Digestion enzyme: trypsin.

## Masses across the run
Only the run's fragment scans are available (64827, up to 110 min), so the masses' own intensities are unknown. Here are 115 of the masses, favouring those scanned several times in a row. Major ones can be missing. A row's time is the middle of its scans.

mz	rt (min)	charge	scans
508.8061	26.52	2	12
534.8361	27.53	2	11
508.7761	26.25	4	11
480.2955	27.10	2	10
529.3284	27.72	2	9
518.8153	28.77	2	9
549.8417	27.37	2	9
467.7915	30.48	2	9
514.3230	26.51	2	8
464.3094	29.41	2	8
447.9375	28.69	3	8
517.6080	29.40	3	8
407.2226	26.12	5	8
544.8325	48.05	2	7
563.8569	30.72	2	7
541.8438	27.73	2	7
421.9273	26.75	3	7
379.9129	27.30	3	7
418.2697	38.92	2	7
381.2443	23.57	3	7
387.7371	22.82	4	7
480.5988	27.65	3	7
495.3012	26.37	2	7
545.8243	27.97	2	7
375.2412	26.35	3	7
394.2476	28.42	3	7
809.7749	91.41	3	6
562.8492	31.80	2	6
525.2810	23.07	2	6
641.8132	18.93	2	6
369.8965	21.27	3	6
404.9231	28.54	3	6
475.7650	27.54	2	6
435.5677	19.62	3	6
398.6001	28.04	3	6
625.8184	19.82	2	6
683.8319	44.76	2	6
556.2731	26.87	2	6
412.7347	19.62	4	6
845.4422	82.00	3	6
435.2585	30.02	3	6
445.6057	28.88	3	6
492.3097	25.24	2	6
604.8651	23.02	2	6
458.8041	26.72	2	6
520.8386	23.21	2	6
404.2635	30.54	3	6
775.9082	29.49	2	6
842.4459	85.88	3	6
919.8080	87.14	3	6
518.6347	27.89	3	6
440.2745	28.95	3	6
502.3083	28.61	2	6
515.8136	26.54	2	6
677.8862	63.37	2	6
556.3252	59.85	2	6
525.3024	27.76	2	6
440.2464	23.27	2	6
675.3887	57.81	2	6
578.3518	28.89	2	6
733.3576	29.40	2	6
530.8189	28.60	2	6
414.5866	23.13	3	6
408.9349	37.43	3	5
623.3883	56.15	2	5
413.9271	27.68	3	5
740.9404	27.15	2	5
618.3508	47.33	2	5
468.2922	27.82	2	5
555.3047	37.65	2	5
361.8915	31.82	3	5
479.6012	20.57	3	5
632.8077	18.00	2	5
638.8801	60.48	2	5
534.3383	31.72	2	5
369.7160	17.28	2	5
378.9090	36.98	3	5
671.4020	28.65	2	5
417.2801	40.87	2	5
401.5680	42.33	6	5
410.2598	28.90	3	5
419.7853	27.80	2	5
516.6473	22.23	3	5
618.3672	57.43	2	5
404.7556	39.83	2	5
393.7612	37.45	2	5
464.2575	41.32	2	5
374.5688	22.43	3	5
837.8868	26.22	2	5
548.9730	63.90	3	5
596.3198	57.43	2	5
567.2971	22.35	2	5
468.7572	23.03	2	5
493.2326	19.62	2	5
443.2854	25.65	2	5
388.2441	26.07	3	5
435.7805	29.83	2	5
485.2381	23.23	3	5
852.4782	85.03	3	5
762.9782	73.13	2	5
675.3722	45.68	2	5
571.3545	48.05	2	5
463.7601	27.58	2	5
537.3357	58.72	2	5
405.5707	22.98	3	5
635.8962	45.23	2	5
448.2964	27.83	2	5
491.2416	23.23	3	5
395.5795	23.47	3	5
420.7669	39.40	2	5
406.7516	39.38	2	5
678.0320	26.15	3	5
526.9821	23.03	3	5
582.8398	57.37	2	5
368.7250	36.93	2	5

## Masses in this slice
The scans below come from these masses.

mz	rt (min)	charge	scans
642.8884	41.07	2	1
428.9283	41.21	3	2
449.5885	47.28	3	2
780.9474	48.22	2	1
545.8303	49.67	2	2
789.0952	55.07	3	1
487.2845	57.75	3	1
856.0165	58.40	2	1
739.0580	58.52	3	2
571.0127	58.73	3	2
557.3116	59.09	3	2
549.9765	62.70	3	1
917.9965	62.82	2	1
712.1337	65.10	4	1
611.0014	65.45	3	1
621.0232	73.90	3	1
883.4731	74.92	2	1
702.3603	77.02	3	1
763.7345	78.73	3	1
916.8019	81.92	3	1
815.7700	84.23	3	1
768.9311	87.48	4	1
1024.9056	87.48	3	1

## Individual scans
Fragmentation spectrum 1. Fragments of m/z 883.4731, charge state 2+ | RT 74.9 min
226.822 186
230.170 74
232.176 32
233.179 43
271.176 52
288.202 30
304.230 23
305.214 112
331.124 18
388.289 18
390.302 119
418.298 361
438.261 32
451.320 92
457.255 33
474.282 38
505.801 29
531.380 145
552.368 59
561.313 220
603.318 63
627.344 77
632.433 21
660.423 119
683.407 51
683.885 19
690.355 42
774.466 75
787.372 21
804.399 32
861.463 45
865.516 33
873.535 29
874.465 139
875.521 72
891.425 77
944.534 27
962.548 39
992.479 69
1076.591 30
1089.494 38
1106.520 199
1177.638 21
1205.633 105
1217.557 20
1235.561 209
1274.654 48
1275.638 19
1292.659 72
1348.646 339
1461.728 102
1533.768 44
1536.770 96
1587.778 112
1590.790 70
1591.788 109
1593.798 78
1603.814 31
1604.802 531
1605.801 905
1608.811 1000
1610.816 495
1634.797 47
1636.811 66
Fragment ions:
y2 +LR 288.202
y3 +W 474.282
y4 +S 561.313
y5 +E 690.355
y6 +N 804.399
y7 +S 891.425
y8 +T 992.479
y9 +N 1106.520
y10 +E 1235.561
y11 +L 1348.646
b1 +(+304.21)-L 418.298
b2 +L 531.380
b3 +E 660.423
b4 +N 774.466
b5 +T 875.521
b6 +S 962.548
b7 +N 1076.591
b8 +E 1205.633
b9 +S 1292.659
y2-NH3 271.176
y3-NH3 457.255
y6-NH3 787.372
y9-NH3 1089.494
y10-H2O 1217.557
b6-H2O 944.534
b9-H2O 1274.654
b9-NH3 1275.638
b10-NH3 1461.728
a1 390.302
a3 632.433
a8 1177.638
precursor-H2O++ 874.465
internal-SNE 331.124
whole tag 305.214
Interpretation: (+304.21)-LLENTSNESWLR
Reliability: 99%
Alternative assignments: n/a

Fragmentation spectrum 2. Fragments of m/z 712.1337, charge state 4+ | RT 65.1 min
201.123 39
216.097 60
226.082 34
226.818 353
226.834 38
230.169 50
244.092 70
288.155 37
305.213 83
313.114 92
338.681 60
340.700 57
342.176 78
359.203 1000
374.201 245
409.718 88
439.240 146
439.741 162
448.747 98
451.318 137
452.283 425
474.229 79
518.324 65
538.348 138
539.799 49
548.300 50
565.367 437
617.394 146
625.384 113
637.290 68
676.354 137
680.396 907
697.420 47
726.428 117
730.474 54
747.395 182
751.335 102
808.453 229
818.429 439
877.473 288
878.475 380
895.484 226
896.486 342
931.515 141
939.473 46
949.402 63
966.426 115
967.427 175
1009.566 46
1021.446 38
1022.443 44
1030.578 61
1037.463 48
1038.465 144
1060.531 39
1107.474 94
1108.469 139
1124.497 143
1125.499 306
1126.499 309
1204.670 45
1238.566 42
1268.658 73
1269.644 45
Fragment ions:
y1 +K(+304.21) 451.318
y2 +S 538.348
y3 +S 625.384
y4 +T 726.428
b4 676.354
b5 +A 747.395
b6 +A 818.429
b7 +L 931.515
b8 +V 1030.578
whole tag 305.213
Interpretation: (+304.21)-QADGAALVSSGNNM(+15.99)VLVTATSSK(+304.21)
Reliability: 90%
Alternative assignments: n/a
Probably co-isolated: (+304.21)-FIDQSISANTNYDPSR, 3+, precursor 711.36. Ions: y3 359.203, y4 474.229, b2 565.367, y5 637.290, b3 680.396, y6 751.335, b4 808.453, b5 895.484, y8 966.426, y9 1037.463, y10 1124.497

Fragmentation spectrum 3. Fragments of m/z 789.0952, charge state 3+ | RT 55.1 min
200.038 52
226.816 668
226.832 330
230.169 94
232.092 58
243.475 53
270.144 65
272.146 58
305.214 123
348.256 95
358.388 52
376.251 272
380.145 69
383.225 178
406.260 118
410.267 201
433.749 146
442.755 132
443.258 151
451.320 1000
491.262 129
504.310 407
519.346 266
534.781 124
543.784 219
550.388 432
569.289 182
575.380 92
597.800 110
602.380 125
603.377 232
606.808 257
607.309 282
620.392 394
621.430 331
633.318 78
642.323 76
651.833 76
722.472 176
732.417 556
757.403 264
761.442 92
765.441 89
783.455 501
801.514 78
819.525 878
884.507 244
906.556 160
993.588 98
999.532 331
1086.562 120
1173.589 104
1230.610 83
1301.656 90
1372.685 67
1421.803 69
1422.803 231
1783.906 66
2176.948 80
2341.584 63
Fragment ions:
y1 +K(+304.21) 451.320
y2 +V 550.388
y3 +A 621.430
y4 +T 722.472
y5 +P 819.525
y5++ 410.267
y6 +S 906.556
y7 +S 993.588
b1 +(+304.21)-T 406.260
b2 +I 519.346
b3 +T 620.392
b4 +Y 783.455
b5 +T 884.507
b6 +D 999.532
b7 +S 1086.562
b8 +S 1173.589
b9 +G 1230.610
b10 +A 1301.656
b11 +A 1372.685
y5-H2O 801.514
b3-H2O 602.380
b4-H2O 765.441
internal-SSG 232.092
internal-PTA 270.144
internal-YTD 380.145
whole tag 305.214
Interpretation: (+304.21)-TITYTDSSGAASSPTAVK(+304.21)
Reliability: 99%
Alternative assignments: n/a

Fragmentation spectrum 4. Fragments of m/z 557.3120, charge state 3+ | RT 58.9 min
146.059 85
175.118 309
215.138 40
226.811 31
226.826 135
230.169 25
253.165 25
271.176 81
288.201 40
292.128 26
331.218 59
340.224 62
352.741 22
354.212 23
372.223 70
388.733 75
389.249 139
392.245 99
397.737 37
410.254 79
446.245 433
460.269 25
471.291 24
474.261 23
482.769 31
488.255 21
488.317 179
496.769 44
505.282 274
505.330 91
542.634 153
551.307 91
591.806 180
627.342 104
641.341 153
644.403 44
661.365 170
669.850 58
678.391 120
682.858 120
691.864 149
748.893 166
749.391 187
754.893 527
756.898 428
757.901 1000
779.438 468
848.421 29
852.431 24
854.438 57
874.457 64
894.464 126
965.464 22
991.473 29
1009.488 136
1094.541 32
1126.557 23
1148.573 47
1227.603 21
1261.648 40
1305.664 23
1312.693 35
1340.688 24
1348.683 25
Fragment ions:
y1 +R 175.118
y2 +L 288.201
y3 +T 389.249
y4 +V 488.317
y5 +W(+3.99) 678.391
y6 +T 779.438
y7 +D 894.464
y8 +D 1009.488
b1 +(+304.21)-S 392.245
b2 +L 505.330
b3++ +R 331.218
b4++ +D 388.733
b5++ +D 446.245
b6++ +T 496.769
b7++ +W(+3.99) 591.806
b8++ +V 641.341
b9++ +T 691.864
y2-NH3 271.176
y3-NH3 372.223
y4-NH3 471.291
y5-NH3 661.365
y8-H2O 991.473
y9-NH3 1148.573
y10-NH3 1261.648
b3-NH3 644.403
b5-NH3 874.457
b6-NH3++ 488.255
b9-H2O++ 682.858
precursor-H2O+++ 551.307
internal-TL 215.138
internal-TW(+3.99) 292.128
Interpretation: (+304.21)-SLRDDTW(+3.99)VTLR
Reliability: 90%
Alternative assignments: n/a

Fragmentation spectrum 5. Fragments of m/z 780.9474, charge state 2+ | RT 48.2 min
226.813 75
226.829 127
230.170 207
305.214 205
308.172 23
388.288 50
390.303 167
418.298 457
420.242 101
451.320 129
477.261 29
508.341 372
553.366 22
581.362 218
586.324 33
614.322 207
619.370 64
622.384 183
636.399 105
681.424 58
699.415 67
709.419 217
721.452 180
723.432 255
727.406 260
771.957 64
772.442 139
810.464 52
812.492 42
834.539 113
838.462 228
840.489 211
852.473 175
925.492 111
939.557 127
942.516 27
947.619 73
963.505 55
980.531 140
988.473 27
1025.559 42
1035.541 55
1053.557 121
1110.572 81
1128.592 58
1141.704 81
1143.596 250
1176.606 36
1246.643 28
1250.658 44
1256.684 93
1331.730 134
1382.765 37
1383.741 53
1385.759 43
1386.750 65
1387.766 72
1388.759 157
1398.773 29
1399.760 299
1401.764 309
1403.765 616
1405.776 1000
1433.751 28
Fragment ions:
y1 +K(+304.21) 451.320
y2 +G 508.341
y3 +Q 636.399
y4 +S 723.432
y5 +E 852.473
y6 +Q 980.531
y7 +Y 1143.596
b1 +(+304.21)-L 418.298
b2 +Y 581.362
b3 +Q 709.419
b4 +E 838.462
b5 +S 925.492
b6 +Q 1053.557
b7 +G 1110.572
y3-NH3 619.370
y6-NH3 963.505
b6-H2O 1035.541
a1 390.303
a2 553.366
a3 681.424
a4 810.464
a6 1025.559
whole tag 305.214
Interpretation: (+304.21)-LYQESQGK(+304.21)
Reliability: 99%
Alternative assignments: n/a

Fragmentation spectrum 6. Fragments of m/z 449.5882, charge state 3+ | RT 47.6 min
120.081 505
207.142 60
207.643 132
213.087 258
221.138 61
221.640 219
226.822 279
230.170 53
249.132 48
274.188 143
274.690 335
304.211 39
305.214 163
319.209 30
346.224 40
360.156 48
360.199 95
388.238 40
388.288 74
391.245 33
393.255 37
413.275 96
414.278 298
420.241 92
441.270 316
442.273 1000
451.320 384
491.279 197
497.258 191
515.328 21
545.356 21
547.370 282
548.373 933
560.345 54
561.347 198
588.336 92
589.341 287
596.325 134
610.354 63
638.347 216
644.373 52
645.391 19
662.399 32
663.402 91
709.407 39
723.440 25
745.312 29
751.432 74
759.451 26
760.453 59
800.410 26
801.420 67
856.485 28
Fragment ions:
y3 +NAR 360.199
y4 +H 497.258
y4++ 249.132
y5 +V 596.325
y6 +L 709.407
y7 +F 856.485
b1 +(+304.21)-D 420.241
b2 +A 491.279
b3 +F 638.347
b4 +L 751.432
a3 610.354
a4 723.440
immonium F 120.081
whole tag 305.214
Interpretation: (+304.21)-DAFLVHNAR
Reliability: 99%
Alternative assignments: n/a

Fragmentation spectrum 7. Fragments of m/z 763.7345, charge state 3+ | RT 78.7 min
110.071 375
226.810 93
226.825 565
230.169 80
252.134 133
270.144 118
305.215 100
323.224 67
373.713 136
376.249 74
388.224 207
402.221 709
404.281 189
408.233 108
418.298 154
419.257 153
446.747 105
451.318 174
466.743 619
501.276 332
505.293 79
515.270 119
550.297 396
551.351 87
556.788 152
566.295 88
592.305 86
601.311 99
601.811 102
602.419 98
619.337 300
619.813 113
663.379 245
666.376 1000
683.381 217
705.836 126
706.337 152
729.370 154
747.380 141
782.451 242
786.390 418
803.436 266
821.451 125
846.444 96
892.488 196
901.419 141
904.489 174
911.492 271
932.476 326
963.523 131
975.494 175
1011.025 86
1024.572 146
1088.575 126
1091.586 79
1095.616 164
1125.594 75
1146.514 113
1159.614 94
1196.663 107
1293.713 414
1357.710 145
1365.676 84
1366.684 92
Fragment ions:
y7 747.380
y8 +V 846.444
y9 +E 975.494
y10 +L 1088.575
y11 +A 1159.614
y13 +PT 1357.710
b1 +(+304.21)-V 404.281
b2 +F 551.351
b3 +D 666.376
b4 +H 803.436
b4++ 402.221
b5 +E 932.476
b5++ 466.743
b6++ +P 515.270
b8++ +TA 601.311
y7-CH4SO 683.381
y7-H2O 729.370
y8-CH4SO 782.451
y9-CH4SO 911.492
y10-CH4SO 1024.572
y11-CH4SO 1095.616
y12-CH4SO 1196.663
y13-CH4SO 1293.713
b7-H2O++ 556.788
b8-H2O++ 592.305
a5 904.489
internal-PTA-H2O 252.134
internal-PTA 270.144
immonium H 110.071
whole tag 305.215
b8++ 13C 601.811
Interpretation: (+304.21)-VFDHEPTALEVAM(+15.99)SIGPR
Reliability: 99%
Alternative assignments: n/a
Probably co-isolated: (+304.21)-NMITGAAQM(+15.99)DGAILVVSSADGPMPQTR, 4+, precursor 763.63. Ions: y4 501.276, b2 550.297, b3 663.379, y7 786.390, b5 821.451, b6 892.488, y8 901.419, b7 963.523, b8 1091.586, y11 1146.514

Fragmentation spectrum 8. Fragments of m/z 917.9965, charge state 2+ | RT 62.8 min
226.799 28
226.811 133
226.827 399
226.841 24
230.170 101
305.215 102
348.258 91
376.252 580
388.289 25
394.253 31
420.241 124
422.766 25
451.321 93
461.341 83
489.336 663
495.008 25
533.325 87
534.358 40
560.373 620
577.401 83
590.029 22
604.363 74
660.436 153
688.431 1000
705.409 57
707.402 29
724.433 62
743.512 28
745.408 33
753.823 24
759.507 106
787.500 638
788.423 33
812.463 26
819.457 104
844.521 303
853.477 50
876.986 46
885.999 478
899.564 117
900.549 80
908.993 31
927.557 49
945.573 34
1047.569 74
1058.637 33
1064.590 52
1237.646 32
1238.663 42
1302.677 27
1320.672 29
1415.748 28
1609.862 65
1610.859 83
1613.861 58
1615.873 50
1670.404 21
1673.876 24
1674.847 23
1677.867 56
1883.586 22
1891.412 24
Fragment ions:
y1 +K(+304.21) 451.321
y3 +W(+3.99)M(+15.99) 788.423
y8 1302.677
y9 +I 1415.748
b1 +(+304.21)-D 420.241
b2 +I 533.325
b3 +A 604.363
b4 +T 705.409
b5 +N 819.457
b7 +VE 1047.569
b8 +W(+3.99) 1237.646
y2-CH4SO 534.358
y3-CH4SO 724.433
y4-CH4SO 853.477
y8-CH4SO 1238.663
b9-CH4SO 1320.672
precursor-CH4SO++ 885.999
precursor-H2O++ 908.993
whole tag 305.215
Interpretation: (+304.21)-DIATNVEW(+3.99)M(+15.99)K(+304.21)
Reliability: 40%
Alternative assignments: another sequence or form (confidence 60%)

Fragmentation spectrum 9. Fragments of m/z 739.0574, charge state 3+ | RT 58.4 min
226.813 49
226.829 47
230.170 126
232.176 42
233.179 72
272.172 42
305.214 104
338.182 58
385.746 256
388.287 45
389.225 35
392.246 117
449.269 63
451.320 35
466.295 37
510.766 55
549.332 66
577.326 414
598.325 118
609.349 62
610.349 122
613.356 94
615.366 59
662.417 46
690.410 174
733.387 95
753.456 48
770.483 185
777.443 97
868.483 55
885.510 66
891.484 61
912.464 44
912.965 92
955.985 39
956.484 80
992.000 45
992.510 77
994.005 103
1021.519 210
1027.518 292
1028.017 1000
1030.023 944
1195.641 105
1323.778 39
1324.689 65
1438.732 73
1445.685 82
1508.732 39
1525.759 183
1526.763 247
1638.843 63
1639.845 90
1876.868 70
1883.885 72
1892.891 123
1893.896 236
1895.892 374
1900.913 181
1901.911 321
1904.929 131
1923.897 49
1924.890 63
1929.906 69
Fragment ions:
y2 +YR 338.182
y3 +K(+304.21) 770.483
y3++ 385.746
y4 +D 885.510
y6 +YF 1195.641
y6++ 598.325
y7 +E 1324.689
y8 +N 1438.732
y9 +S 1525.759
y10 +I 1638.843
y12++ +GQ 912.464
b1 +(+304.21)-S 392.246
b2 +G 449.269
b3 +Q 577.326
b4 +I 690.410
b5 +S 777.443
b6 +N 891.484
b10 1445.685
y3-NH3 753.456
y4-NH3 868.483
y9-NH3 1508.732
a3 549.332
a4 662.417
precursor-NH3+++ 733.387
whole tag 305.214
y12++ 13C 912.965
y9 13C 1526.763
y10 13C 1639.845
Interpretation: (+304.21)-SGQISNEYFDK(+304.21)YR
Reliability: 99%
Alternative assignments: n/a

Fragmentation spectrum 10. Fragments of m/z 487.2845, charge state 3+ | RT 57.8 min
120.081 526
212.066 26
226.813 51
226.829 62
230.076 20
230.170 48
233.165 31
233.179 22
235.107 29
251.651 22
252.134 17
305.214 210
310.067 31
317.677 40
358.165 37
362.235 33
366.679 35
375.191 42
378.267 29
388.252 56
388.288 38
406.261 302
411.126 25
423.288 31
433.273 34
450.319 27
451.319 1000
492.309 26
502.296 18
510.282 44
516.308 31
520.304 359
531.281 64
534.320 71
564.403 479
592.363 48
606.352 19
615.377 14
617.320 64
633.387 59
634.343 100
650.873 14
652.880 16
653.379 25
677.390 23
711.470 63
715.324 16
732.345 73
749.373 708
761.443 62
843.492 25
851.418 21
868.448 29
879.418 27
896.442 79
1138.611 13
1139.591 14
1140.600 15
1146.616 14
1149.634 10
Fragment ions:
y1 +K(+304.21) 451.319
y2 +L 564.403
y3 +F 711.470
b1 +(+304.21)-T 406.261
b2 +N 520.304
b3 +N 634.343
b4 +D 749.373
b5 +F 896.442
b2-H2O 502.296
b3-NH3 617.320
b4-NH3 732.345
b5-NH3 879.418
a1 378.267
a2 492.309
a3 606.352
a5 868.448
internal-ND 230.076
immonium F 120.081
whole tag 305.214
Interpretation: (+304.21)-TNNDFLK(+304.21)
Reliability: 99%
Alternative assignments: n/a

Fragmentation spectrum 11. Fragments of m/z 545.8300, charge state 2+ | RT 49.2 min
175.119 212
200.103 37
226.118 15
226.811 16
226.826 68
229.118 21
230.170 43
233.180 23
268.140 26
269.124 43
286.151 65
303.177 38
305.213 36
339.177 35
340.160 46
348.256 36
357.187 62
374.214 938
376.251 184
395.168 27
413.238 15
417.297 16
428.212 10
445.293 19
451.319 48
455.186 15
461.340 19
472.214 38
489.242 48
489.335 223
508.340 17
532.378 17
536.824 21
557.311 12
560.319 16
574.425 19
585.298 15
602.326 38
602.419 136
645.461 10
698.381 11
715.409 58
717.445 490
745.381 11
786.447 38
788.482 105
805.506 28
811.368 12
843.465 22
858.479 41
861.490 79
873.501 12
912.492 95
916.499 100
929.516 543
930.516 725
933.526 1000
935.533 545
Fragment ions:
y1 +R 175.119
y2 +Q 303.177
y3 +A 374.214
y4 +D 489.242
y5 +L 602.326
y6 +L 715.409
b1 +(+304.21)-A 376.251
b2 +L 489.335
b3 +L 602.419
b4 +D 717.445
b5 +A 788.482
y2-NH3 286.151
y3-NH3 357.187
y4-NH3 472.214
y5-NH3 585.298
y6-NH3 698.381
a1 348.256
a2 461.340
a3 574.425
precursor-H2O++ 536.824
internal-AQ 200.103
internal-LD 229.118
internal-LLDA 413.238
internal-LDAQ 428.212
whole tag 305.213
Interpretation: (+304.21)-ALLDAQR
Reliability: 99%
Alternative assignments: n/a

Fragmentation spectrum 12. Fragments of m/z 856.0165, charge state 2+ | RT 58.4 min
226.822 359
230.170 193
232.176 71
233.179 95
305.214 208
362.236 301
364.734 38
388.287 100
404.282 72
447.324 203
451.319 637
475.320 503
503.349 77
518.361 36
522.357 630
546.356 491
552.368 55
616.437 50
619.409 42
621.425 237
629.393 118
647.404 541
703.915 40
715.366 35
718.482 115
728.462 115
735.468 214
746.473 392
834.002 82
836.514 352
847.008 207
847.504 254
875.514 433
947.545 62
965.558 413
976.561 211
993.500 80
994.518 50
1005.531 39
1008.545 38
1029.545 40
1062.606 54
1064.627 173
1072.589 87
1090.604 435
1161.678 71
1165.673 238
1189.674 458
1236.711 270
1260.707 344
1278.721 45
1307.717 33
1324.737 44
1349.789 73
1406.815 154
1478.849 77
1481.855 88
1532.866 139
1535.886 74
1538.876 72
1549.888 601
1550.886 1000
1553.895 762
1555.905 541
Fragment ions:
y1 +K(+304.21) 451.319
y2 +A 522.357
y3 +V 621.425
y4 +N 735.468
y5 +T 836.514
y6 +E 965.558
y7 +V 1064.627
y8 +T 1165.673
y9 +A 1236.711
y10 +I 1349.789
b1 +(+304.21)-G 362.236
b2 +I 475.320
b3 +A 546.356
b4 +T 647.404
b5 +V 746.473
b6 +E 875.514
b7 +T 976.561
b8 +N 1090.604
b9 +V 1189.674
b10 +A 1260.707
y6-H2O 947.545
b4-H2O 629.393
b5-H2O 728.462
b8-H2O 1072.589
a2 447.324
a3 518.361
a4 619.409
a5 718.482
a8 1062.606
a9 1161.678
precursor-H2O++ 847.008
precursor-NH3++ 847.504
whole tag 305.214
Interpretation: (+304.21)-GIATVETNVAK(+304.21)
Reliability: 99%
Alternative assignments: n/a

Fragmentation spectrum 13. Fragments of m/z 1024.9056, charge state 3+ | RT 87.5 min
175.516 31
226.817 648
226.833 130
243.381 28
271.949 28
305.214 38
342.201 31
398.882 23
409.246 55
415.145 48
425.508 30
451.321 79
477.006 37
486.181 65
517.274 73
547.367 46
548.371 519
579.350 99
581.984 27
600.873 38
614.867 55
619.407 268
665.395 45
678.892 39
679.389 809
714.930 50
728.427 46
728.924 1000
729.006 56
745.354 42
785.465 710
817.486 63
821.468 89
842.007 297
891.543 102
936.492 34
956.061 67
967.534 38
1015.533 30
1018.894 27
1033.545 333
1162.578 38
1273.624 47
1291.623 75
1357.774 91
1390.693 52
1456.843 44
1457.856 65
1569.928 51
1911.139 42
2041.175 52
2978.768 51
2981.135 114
Fragment ions:
y1 +K(+304.21) 451.321
y2 +P 548.371
y3 +A 619.407
y5 +SD 821.468
y6 +D 936.492
y7 +P 1033.545
y7++ 517.274
y8 +E 1162.578
y9 +E 1291.623
y10 +V 1390.693
y16++ 1015.533
b4 817.486
b4++ 409.246
b7++ +LLN 579.350
b8++ +A 614.867
b9 +E 1357.774
b9++ 679.389
b10 +V 1456.843
b10++ 728.924
b11 +I 1569.928
b11++ 785.465
b12++ +L 842.007
b13++ +V 891.543
b14 +E 1911.139
b14++ 956.061
y9-H2O 1273.624
precursor-H2O+++ 1018.894
internal-DLL 342.201
internal-PDSD 415.145
internal-PDSDA 486.181
whole tag 305.214
b10 13C 1457.856
Interpretation: (+304.21)-RLQDLLNAEVILVEEPDSDAPK(+304.21)
Reliability: 99%
Alternative assignments: n/a

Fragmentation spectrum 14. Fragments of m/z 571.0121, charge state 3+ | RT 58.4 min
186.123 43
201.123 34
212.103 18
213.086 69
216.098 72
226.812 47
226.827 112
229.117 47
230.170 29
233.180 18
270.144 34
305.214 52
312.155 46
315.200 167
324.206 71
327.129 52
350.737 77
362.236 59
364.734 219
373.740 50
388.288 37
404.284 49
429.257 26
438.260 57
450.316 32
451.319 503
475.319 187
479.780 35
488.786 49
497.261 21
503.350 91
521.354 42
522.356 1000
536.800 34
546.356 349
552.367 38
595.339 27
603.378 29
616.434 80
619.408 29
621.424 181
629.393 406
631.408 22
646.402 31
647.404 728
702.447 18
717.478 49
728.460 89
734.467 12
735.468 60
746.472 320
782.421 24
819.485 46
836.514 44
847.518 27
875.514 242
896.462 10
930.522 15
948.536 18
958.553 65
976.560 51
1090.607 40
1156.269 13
Same neutral mass as scan 12, in a different charge state and at about the same time. Shared peaks include scan 12's b6, b7, b8, y1, y2, y3, y4 and y5.
Fragment ions:
y1 +K(+304.21) 451.319
y2 +A 522.356
y3 +V 621.424
y4 +N 735.468
y5 +T 836.514
b1 +(+304.21)-G 362.236
b2 +I 475.319
b3 +A 546.356
b4 +T 647.404
b5 +V 746.472
b6 +E 875.514
b7 +T 976.560
b8 +N 1090.607
y5-NH3 819.485
y6-NH3 948.536
b4-H2O 629.393
b5-H2O 728.460
b7-H2O 958.553
a4 619.408
a6 847.518
internal-TV 201.123
internal-TN 216.098
internal-VE 229.117
whole tag 305.214
Interpretation: (+304.21)-GIATVETNVAK(+304.21)
Reliability: 99%
Alternative assignments: n/a
Probably co-isolated: (+304.21)-VVLTPNDDTK(+304.21), 3+, precursor 570.67. Ions: b2 503.350, y2 552.367, b3 616.434, b4 717.478, y4 782.421, y5 896.462

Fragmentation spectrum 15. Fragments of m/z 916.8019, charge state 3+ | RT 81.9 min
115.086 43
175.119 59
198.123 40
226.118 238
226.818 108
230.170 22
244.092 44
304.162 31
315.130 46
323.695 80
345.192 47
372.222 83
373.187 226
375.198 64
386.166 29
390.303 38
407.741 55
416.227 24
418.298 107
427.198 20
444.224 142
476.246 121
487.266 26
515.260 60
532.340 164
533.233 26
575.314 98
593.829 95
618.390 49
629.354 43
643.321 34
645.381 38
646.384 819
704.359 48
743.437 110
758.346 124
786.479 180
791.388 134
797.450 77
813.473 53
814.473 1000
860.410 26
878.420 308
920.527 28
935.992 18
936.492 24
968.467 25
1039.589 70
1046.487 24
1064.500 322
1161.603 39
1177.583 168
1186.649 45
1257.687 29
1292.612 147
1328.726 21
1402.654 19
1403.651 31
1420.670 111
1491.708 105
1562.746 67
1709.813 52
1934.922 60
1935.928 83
Fragment ions:
y1 +R 175.119
y2 +E 304.162
y3 +A 375.198
y4 +T 476.246
y5 +V 575.314
y6 +E 704.359
y7 +S 791.388
y8 +S 878.420
y9 +W 1064.500
y10 +L 1177.583
y11 +D 1292.612
y12 +Q 1420.670
y13 +A 1491.708
y14 +A 1562.746
y15 +F 1709.813
y17 +PQ 1934.922
b1 +(+304.21)-L 418.298
b2 +N 532.340
b3 +N 646.384
b4 +P 743.437
b5 +A 814.473
b7 +PQ 1039.589
b8 +F 1186.649
b9 +A 1257.687
b10 +A 1328.726
y8-H2O 860.410
y9-H2O 1046.487
y12-H2O 1402.654
y12-NH3 1403.651
b3-NH3 629.354
b5-NH3 797.450
a1 390.303
a3 618.390
a5 786.479
internal-PQ-CO 198.123
internal-PQ 226.118
internal-QD 244.092
internal-AQD 315.130
internal-PQF 373.187
internal-AAQD 386.166
internal-APQF 444.224
internal-PQFAA 515.260
internal-PQFAAQ 643.321
y17 13C 1935.928
Interpretation: (+304.21)-LNNPAPQFAAQDLWSSEVTAER
Reliability: 99%
Alternative assignments: n/a

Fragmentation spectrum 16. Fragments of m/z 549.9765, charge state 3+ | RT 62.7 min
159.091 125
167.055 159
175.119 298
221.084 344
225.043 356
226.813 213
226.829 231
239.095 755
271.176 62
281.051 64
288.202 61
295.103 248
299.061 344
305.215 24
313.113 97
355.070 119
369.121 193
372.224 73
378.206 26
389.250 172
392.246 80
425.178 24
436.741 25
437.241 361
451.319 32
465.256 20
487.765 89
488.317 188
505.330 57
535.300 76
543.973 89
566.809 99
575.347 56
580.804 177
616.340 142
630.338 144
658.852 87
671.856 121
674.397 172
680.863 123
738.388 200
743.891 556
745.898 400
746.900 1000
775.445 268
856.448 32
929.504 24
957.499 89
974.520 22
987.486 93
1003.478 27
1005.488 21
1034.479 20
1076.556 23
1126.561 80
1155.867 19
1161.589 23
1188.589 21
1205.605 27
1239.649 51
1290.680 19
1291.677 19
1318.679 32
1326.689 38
Fragment ions:
y1 +R 175.119
y2 +L 288.202
y3 +T 389.250
y4 +V 488.317
y5 +W 674.397
y6 +T 775.445
y8 +DD(-18.01) 987.486
b1 +(+304.21)-S 392.246
b2 +L 505.330
b5++ +RDD(-18.01) 437.241
b6 +T 974.520
b6++ 487.765
b7++ +W 580.804
b8++ +V 630.338
b9++ +T 680.863
y2-NH3 271.176
y3-NH3 372.224
y9-NH3 1126.561
y10-NH3 1239.649
b5-NH3 856.448
b6-NH3 957.499
b9-H2O++ 671.856
precursor-H2O+++ 543.973
immonium W 159.091
whole tag 305.215
Interpretation: (+304.21)-SLRDD(-18.01)TWVTLR
Reliability: 45%
Alternative assignments: (+304.21)-SLRD(-18.01)DTWVTLR (confidence 40%)

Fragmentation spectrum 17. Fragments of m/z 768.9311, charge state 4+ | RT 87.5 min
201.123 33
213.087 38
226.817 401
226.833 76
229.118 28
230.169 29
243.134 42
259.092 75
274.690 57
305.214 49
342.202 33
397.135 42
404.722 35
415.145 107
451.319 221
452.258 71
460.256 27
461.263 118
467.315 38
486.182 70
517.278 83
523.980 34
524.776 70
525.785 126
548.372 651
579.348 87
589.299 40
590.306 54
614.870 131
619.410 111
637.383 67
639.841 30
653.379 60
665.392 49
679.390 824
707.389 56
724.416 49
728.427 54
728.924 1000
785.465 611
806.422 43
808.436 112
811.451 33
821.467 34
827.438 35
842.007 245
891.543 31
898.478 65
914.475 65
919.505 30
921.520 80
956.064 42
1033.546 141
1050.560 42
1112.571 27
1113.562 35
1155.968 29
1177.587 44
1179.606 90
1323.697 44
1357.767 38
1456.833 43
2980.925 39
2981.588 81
The same neutral mass as scan 13, at another charge and at about the same time. The peaks in common include that scan's b13++, b14++, y1, y2, y3, y5, y7 and y7++.
Fragment ions:
y1 +K(+304.21) 451.319
y2 +P 548.372
y2++ 274.690
y3 +A 619.410
y5 +SD 821.467
y7 +PD 1033.546
y7++ 517.278
b7++ 579.348
b8++ +A 614.870
b9 +E 1357.767
b9++ 679.390
b10 +V 1456.833
b10++ 728.924
b11++ +I 785.465
b12++ +L 842.007
b13++ +V 891.543
b14++ +E 956.064
y14-NH3++ 914.475
internal-DL-CO 201.123
internal-PD 213.087
internal-DL 229.118
internal-EE 259.092
internal-DLL 342.202
internal-PDSD 415.145
internal-PDSDA 486.182
whole tag 305.214
Interpretation: (+304.21)-RLQDLLNAEVILVEEPDSDAPK(+304.21)
Reliability: 99%
Alternative assignments: n/a

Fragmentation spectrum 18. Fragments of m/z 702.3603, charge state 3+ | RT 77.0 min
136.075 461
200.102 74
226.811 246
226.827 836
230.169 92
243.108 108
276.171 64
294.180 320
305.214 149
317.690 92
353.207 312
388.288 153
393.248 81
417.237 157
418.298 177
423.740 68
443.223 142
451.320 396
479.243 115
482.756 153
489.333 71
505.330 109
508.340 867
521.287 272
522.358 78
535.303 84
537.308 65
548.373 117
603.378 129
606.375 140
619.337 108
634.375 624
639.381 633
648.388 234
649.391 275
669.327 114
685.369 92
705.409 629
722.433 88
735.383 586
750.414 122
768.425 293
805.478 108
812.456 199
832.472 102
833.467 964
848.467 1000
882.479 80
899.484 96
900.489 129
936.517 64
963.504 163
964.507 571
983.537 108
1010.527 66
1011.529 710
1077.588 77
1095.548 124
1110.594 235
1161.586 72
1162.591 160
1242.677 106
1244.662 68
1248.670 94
Fragment ions:
y1 +K(+304.21) 451.320
y2 +G 508.340
y3 +M 639.381
y4 +E 768.425
y6 +NQ 1010.527
b2 +(+304.21)-SE 521.287
b3 +L 634.375
b4 +A 705.409
b5 +Q 833.467
b6 +M 964.507
b7 +M 1095.548
y4-H2O 750.414
a3 606.375
a5 805.478
a6 936.517
whole tag 305.214
Interpretation: (+304.21)-SELAQMMNQEMGK(+304.21)
Reliability: 99%
Alternative assignments: n/a

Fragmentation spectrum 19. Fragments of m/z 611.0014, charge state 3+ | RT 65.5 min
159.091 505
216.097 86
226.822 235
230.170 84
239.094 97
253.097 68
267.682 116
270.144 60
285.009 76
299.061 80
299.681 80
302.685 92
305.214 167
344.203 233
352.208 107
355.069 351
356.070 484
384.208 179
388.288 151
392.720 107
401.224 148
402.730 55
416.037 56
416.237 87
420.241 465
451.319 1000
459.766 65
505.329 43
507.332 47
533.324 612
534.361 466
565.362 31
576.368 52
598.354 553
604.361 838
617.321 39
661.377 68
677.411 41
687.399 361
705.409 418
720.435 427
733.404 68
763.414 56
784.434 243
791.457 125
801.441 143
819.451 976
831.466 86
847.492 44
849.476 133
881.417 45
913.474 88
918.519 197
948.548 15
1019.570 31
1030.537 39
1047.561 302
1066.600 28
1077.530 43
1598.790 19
Fragment ions:
y1 +K(+304.21) 451.319
y2 +M(+15.99) 598.354
y2++ 299.681
y3 +W 784.434
y3++ 392.720
y4 +E 913.474
b1 +(+304.21)-D 420.241
b2 +I 533.324
b3 +A 604.361
b4 +T 705.409
b5 +N 819.451
b6 +V 918.519
b7 +E 1047.561
y2-CH4SO++ 267.682
y3-CH4SO 720.435
y3-NH3++ 384.208
y4-CH4SO 849.476
y5-CH4SO 948.548
b4-H2O 687.399
b5-H2O 801.441
b7-NH3 1030.537
a2 505.329
a3 576.368
a4 677.411
a5 791.457
a7 1019.570
internal-TN 216.097
immonium W 159.091
whole tag 305.214
Interpretation: (+304.21)-DIATNVEWM(+15.99)K(+304.21)
Reliability: 99%
Alternative assignments: n/a

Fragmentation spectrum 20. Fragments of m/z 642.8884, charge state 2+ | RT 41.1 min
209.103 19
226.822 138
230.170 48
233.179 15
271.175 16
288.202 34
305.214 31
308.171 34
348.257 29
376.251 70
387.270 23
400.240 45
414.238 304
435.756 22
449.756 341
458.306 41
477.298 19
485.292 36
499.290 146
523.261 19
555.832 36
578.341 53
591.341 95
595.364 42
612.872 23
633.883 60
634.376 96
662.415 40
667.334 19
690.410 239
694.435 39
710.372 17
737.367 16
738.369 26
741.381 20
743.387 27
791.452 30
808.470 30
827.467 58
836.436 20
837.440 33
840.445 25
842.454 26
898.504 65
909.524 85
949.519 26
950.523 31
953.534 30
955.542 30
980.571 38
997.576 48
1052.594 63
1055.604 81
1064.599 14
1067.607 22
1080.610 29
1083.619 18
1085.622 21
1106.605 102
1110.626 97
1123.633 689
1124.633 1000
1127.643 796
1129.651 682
Fragment ions:
y2 +LR 288.202
y3 +V 387.270
y4 +A 458.306
y5 +H 595.364
y6 +V 694.435
y7 +N 808.470
y8 +T 909.524
b1 +(+304.21)-A 376.251
b2 +T 477.298
b3 +N 591.341
b4 +V 690.410
b5 +H 827.467
b5++ 414.238
b6 +A 898.504
b6++ 449.756
b7 +V 997.576
b7++ 499.290
b8++ +L 555.832
y2-NH3 271.175
y5-NH3 578.341
y7-NH3 791.452
a1 348.257
a4 662.415
precursor-H2O++ 633.883
precursor-NH3++ 634.376
internal-VHA 308.171
whole tag 305.214
Interpretation: (+304.21)-ATNVHAVLR
Reliability: 99%
Alternative assignments: n/a

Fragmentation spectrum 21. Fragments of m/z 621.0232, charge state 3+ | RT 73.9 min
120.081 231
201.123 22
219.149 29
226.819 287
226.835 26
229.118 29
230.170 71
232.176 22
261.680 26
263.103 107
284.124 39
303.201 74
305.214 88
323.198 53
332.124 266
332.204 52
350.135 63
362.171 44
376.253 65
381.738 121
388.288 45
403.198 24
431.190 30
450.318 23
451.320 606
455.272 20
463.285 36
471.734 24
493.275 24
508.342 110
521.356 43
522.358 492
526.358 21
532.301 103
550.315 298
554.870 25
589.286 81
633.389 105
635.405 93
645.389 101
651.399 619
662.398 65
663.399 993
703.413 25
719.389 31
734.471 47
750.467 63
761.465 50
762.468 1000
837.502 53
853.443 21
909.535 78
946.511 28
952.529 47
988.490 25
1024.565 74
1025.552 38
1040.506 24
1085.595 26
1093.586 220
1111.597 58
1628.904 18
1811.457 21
Fragment ions:
y1 +K(+304.21) 451.320
y2 +A 522.358
y2++ 261.680
y3 +E 651.399
y4 +V 750.467
y5 +S 837.502
y6 +D 952.529
b1 +(+304.21)-A 376.253
b2 +S 463.285
b3 +S 550.315
b4 +L 663.399
b5 +V 762.468
b6 +F 909.535
b7 +D 1024.565
b8 +S 1111.597
y3-H2O 633.389
b3-H2O 532.301
b4-H2O 645.389
b8-H2O 1093.586
a4 635.405
a5 734.471
internal-SL 201.123
internal-VE 229.118
internal-FD 263.103
internal-FDS-H2O 332.124
internal-FDS 350.135
internal-VFD 362.171
immonium F 120.081
whole tag 305.214
Interpretation: (+304.21)-ASSLVFDSVEAK(+304.21)
Reliability: 99%
Alternative assignments: n/a

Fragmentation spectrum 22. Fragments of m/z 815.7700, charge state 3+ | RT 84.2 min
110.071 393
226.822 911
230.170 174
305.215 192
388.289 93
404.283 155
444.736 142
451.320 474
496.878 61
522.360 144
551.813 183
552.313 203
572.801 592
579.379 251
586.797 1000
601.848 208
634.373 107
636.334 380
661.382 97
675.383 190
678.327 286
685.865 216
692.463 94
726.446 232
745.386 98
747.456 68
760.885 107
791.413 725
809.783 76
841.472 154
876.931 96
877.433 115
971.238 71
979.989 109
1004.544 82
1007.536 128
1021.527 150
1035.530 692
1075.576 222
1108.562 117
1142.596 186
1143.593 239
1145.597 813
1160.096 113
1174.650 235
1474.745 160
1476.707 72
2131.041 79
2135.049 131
Fragment ions:
y1 +K(+304.21) 451.320
y2 +A 522.360
y3 +G 579.379
y4 +F 726.446
y5 +D 841.472
y6 +Y 1004.544
y7 +A 1075.576
y8 +V 1174.650
b3 +(+304.21)-EDE 678.327
b4 +L 791.413
b6 +PF 1035.530
b7++ +H 586.797
b8++ +V 636.334
b9++ +V 685.865
a6 1007.536
immonium H 110.071
whole tag 305.215
Interpretation: (+304.21)-EDELPFHVVAYDFGAK(+304.21)
Reliability: 99%
Alternative assignments: n/a

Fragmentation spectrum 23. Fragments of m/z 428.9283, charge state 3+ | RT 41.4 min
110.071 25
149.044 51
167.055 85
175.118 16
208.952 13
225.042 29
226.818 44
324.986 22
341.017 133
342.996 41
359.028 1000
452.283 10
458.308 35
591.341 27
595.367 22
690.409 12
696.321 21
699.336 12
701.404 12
Same neutral mass as scan 20, in a different charge state and at about the same time. The peaks in common include that scan's b3, b4, y4 and y5.
Fragment ions:
y1 +R 175.118
y4 +AVL 458.308
y5 +H 595.367
b3 +(+304.21)-ATN 591.341
b4 +V 690.409
immonium H 110.071
Interpretation: (+304.21)-ATNVHAVLR
Reliability: 90%
Alternative assignments: n/a

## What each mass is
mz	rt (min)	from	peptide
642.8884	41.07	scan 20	(+304.21)-ATNVHAVLR
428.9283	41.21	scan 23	(+304.21)-ATNVHAVLR
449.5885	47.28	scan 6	(+304.21)-DAFLVHNAR
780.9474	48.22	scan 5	(+304.21)-LYQESQGK(+304.21)
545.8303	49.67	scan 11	(+304.21)-ALLDAQR
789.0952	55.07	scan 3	(+304.21)-TITYTDSSGAASSPTAVK(+304.21)
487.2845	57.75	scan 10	(+304.21)-TNNDFLK(+304.21)
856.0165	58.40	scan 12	(+304.21)-GIATVETNVAK(+304.21)
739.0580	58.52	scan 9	(+304.21)-SGQISNEYFDK(+304.21)YR
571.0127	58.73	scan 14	(+304.21)-GIATVETNVAK(+304.21)
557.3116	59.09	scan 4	(+304.21)-SLRDDTW(+3.99)VTLR
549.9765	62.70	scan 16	(+304.21)-SLRDD(-18.01)TWVTLR (site uncertain)
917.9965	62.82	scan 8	(+304.21)-DIATNVEW(+3.99)M(+15.99)K(+304.21) (only a guess)
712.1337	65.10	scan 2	(+304.21)-QADGAALVSSGNNM(+15.99)VLVTATSSK(+304.21)
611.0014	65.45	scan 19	(+304.21)-DIATNVEWM(+15.99)K(+304.21)
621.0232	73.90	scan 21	(+304.21)-ASSLVFDSVEAK(+304.21)
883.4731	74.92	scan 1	(+304.21)-LLENTSNESWLR
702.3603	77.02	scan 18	(+304.21)-SELAQMMNQEMGK(+304.21)
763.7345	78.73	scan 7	(+304.21)-VFDHEPTALEVAM(+15.99)SIGPR
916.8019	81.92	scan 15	(+304.21)-LNNPAPQFAAQDLWSSEVTAER
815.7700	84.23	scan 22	(+304.21)-EDELPFHVVAYDFGAK(+304.21)
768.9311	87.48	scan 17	(+304.21)-RLQDLLNAEVILVEEPDSDAPK(+304.21)
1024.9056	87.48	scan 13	(+304.21)-RLQDLLNAEVILVEEPDSDAPK(+304.21)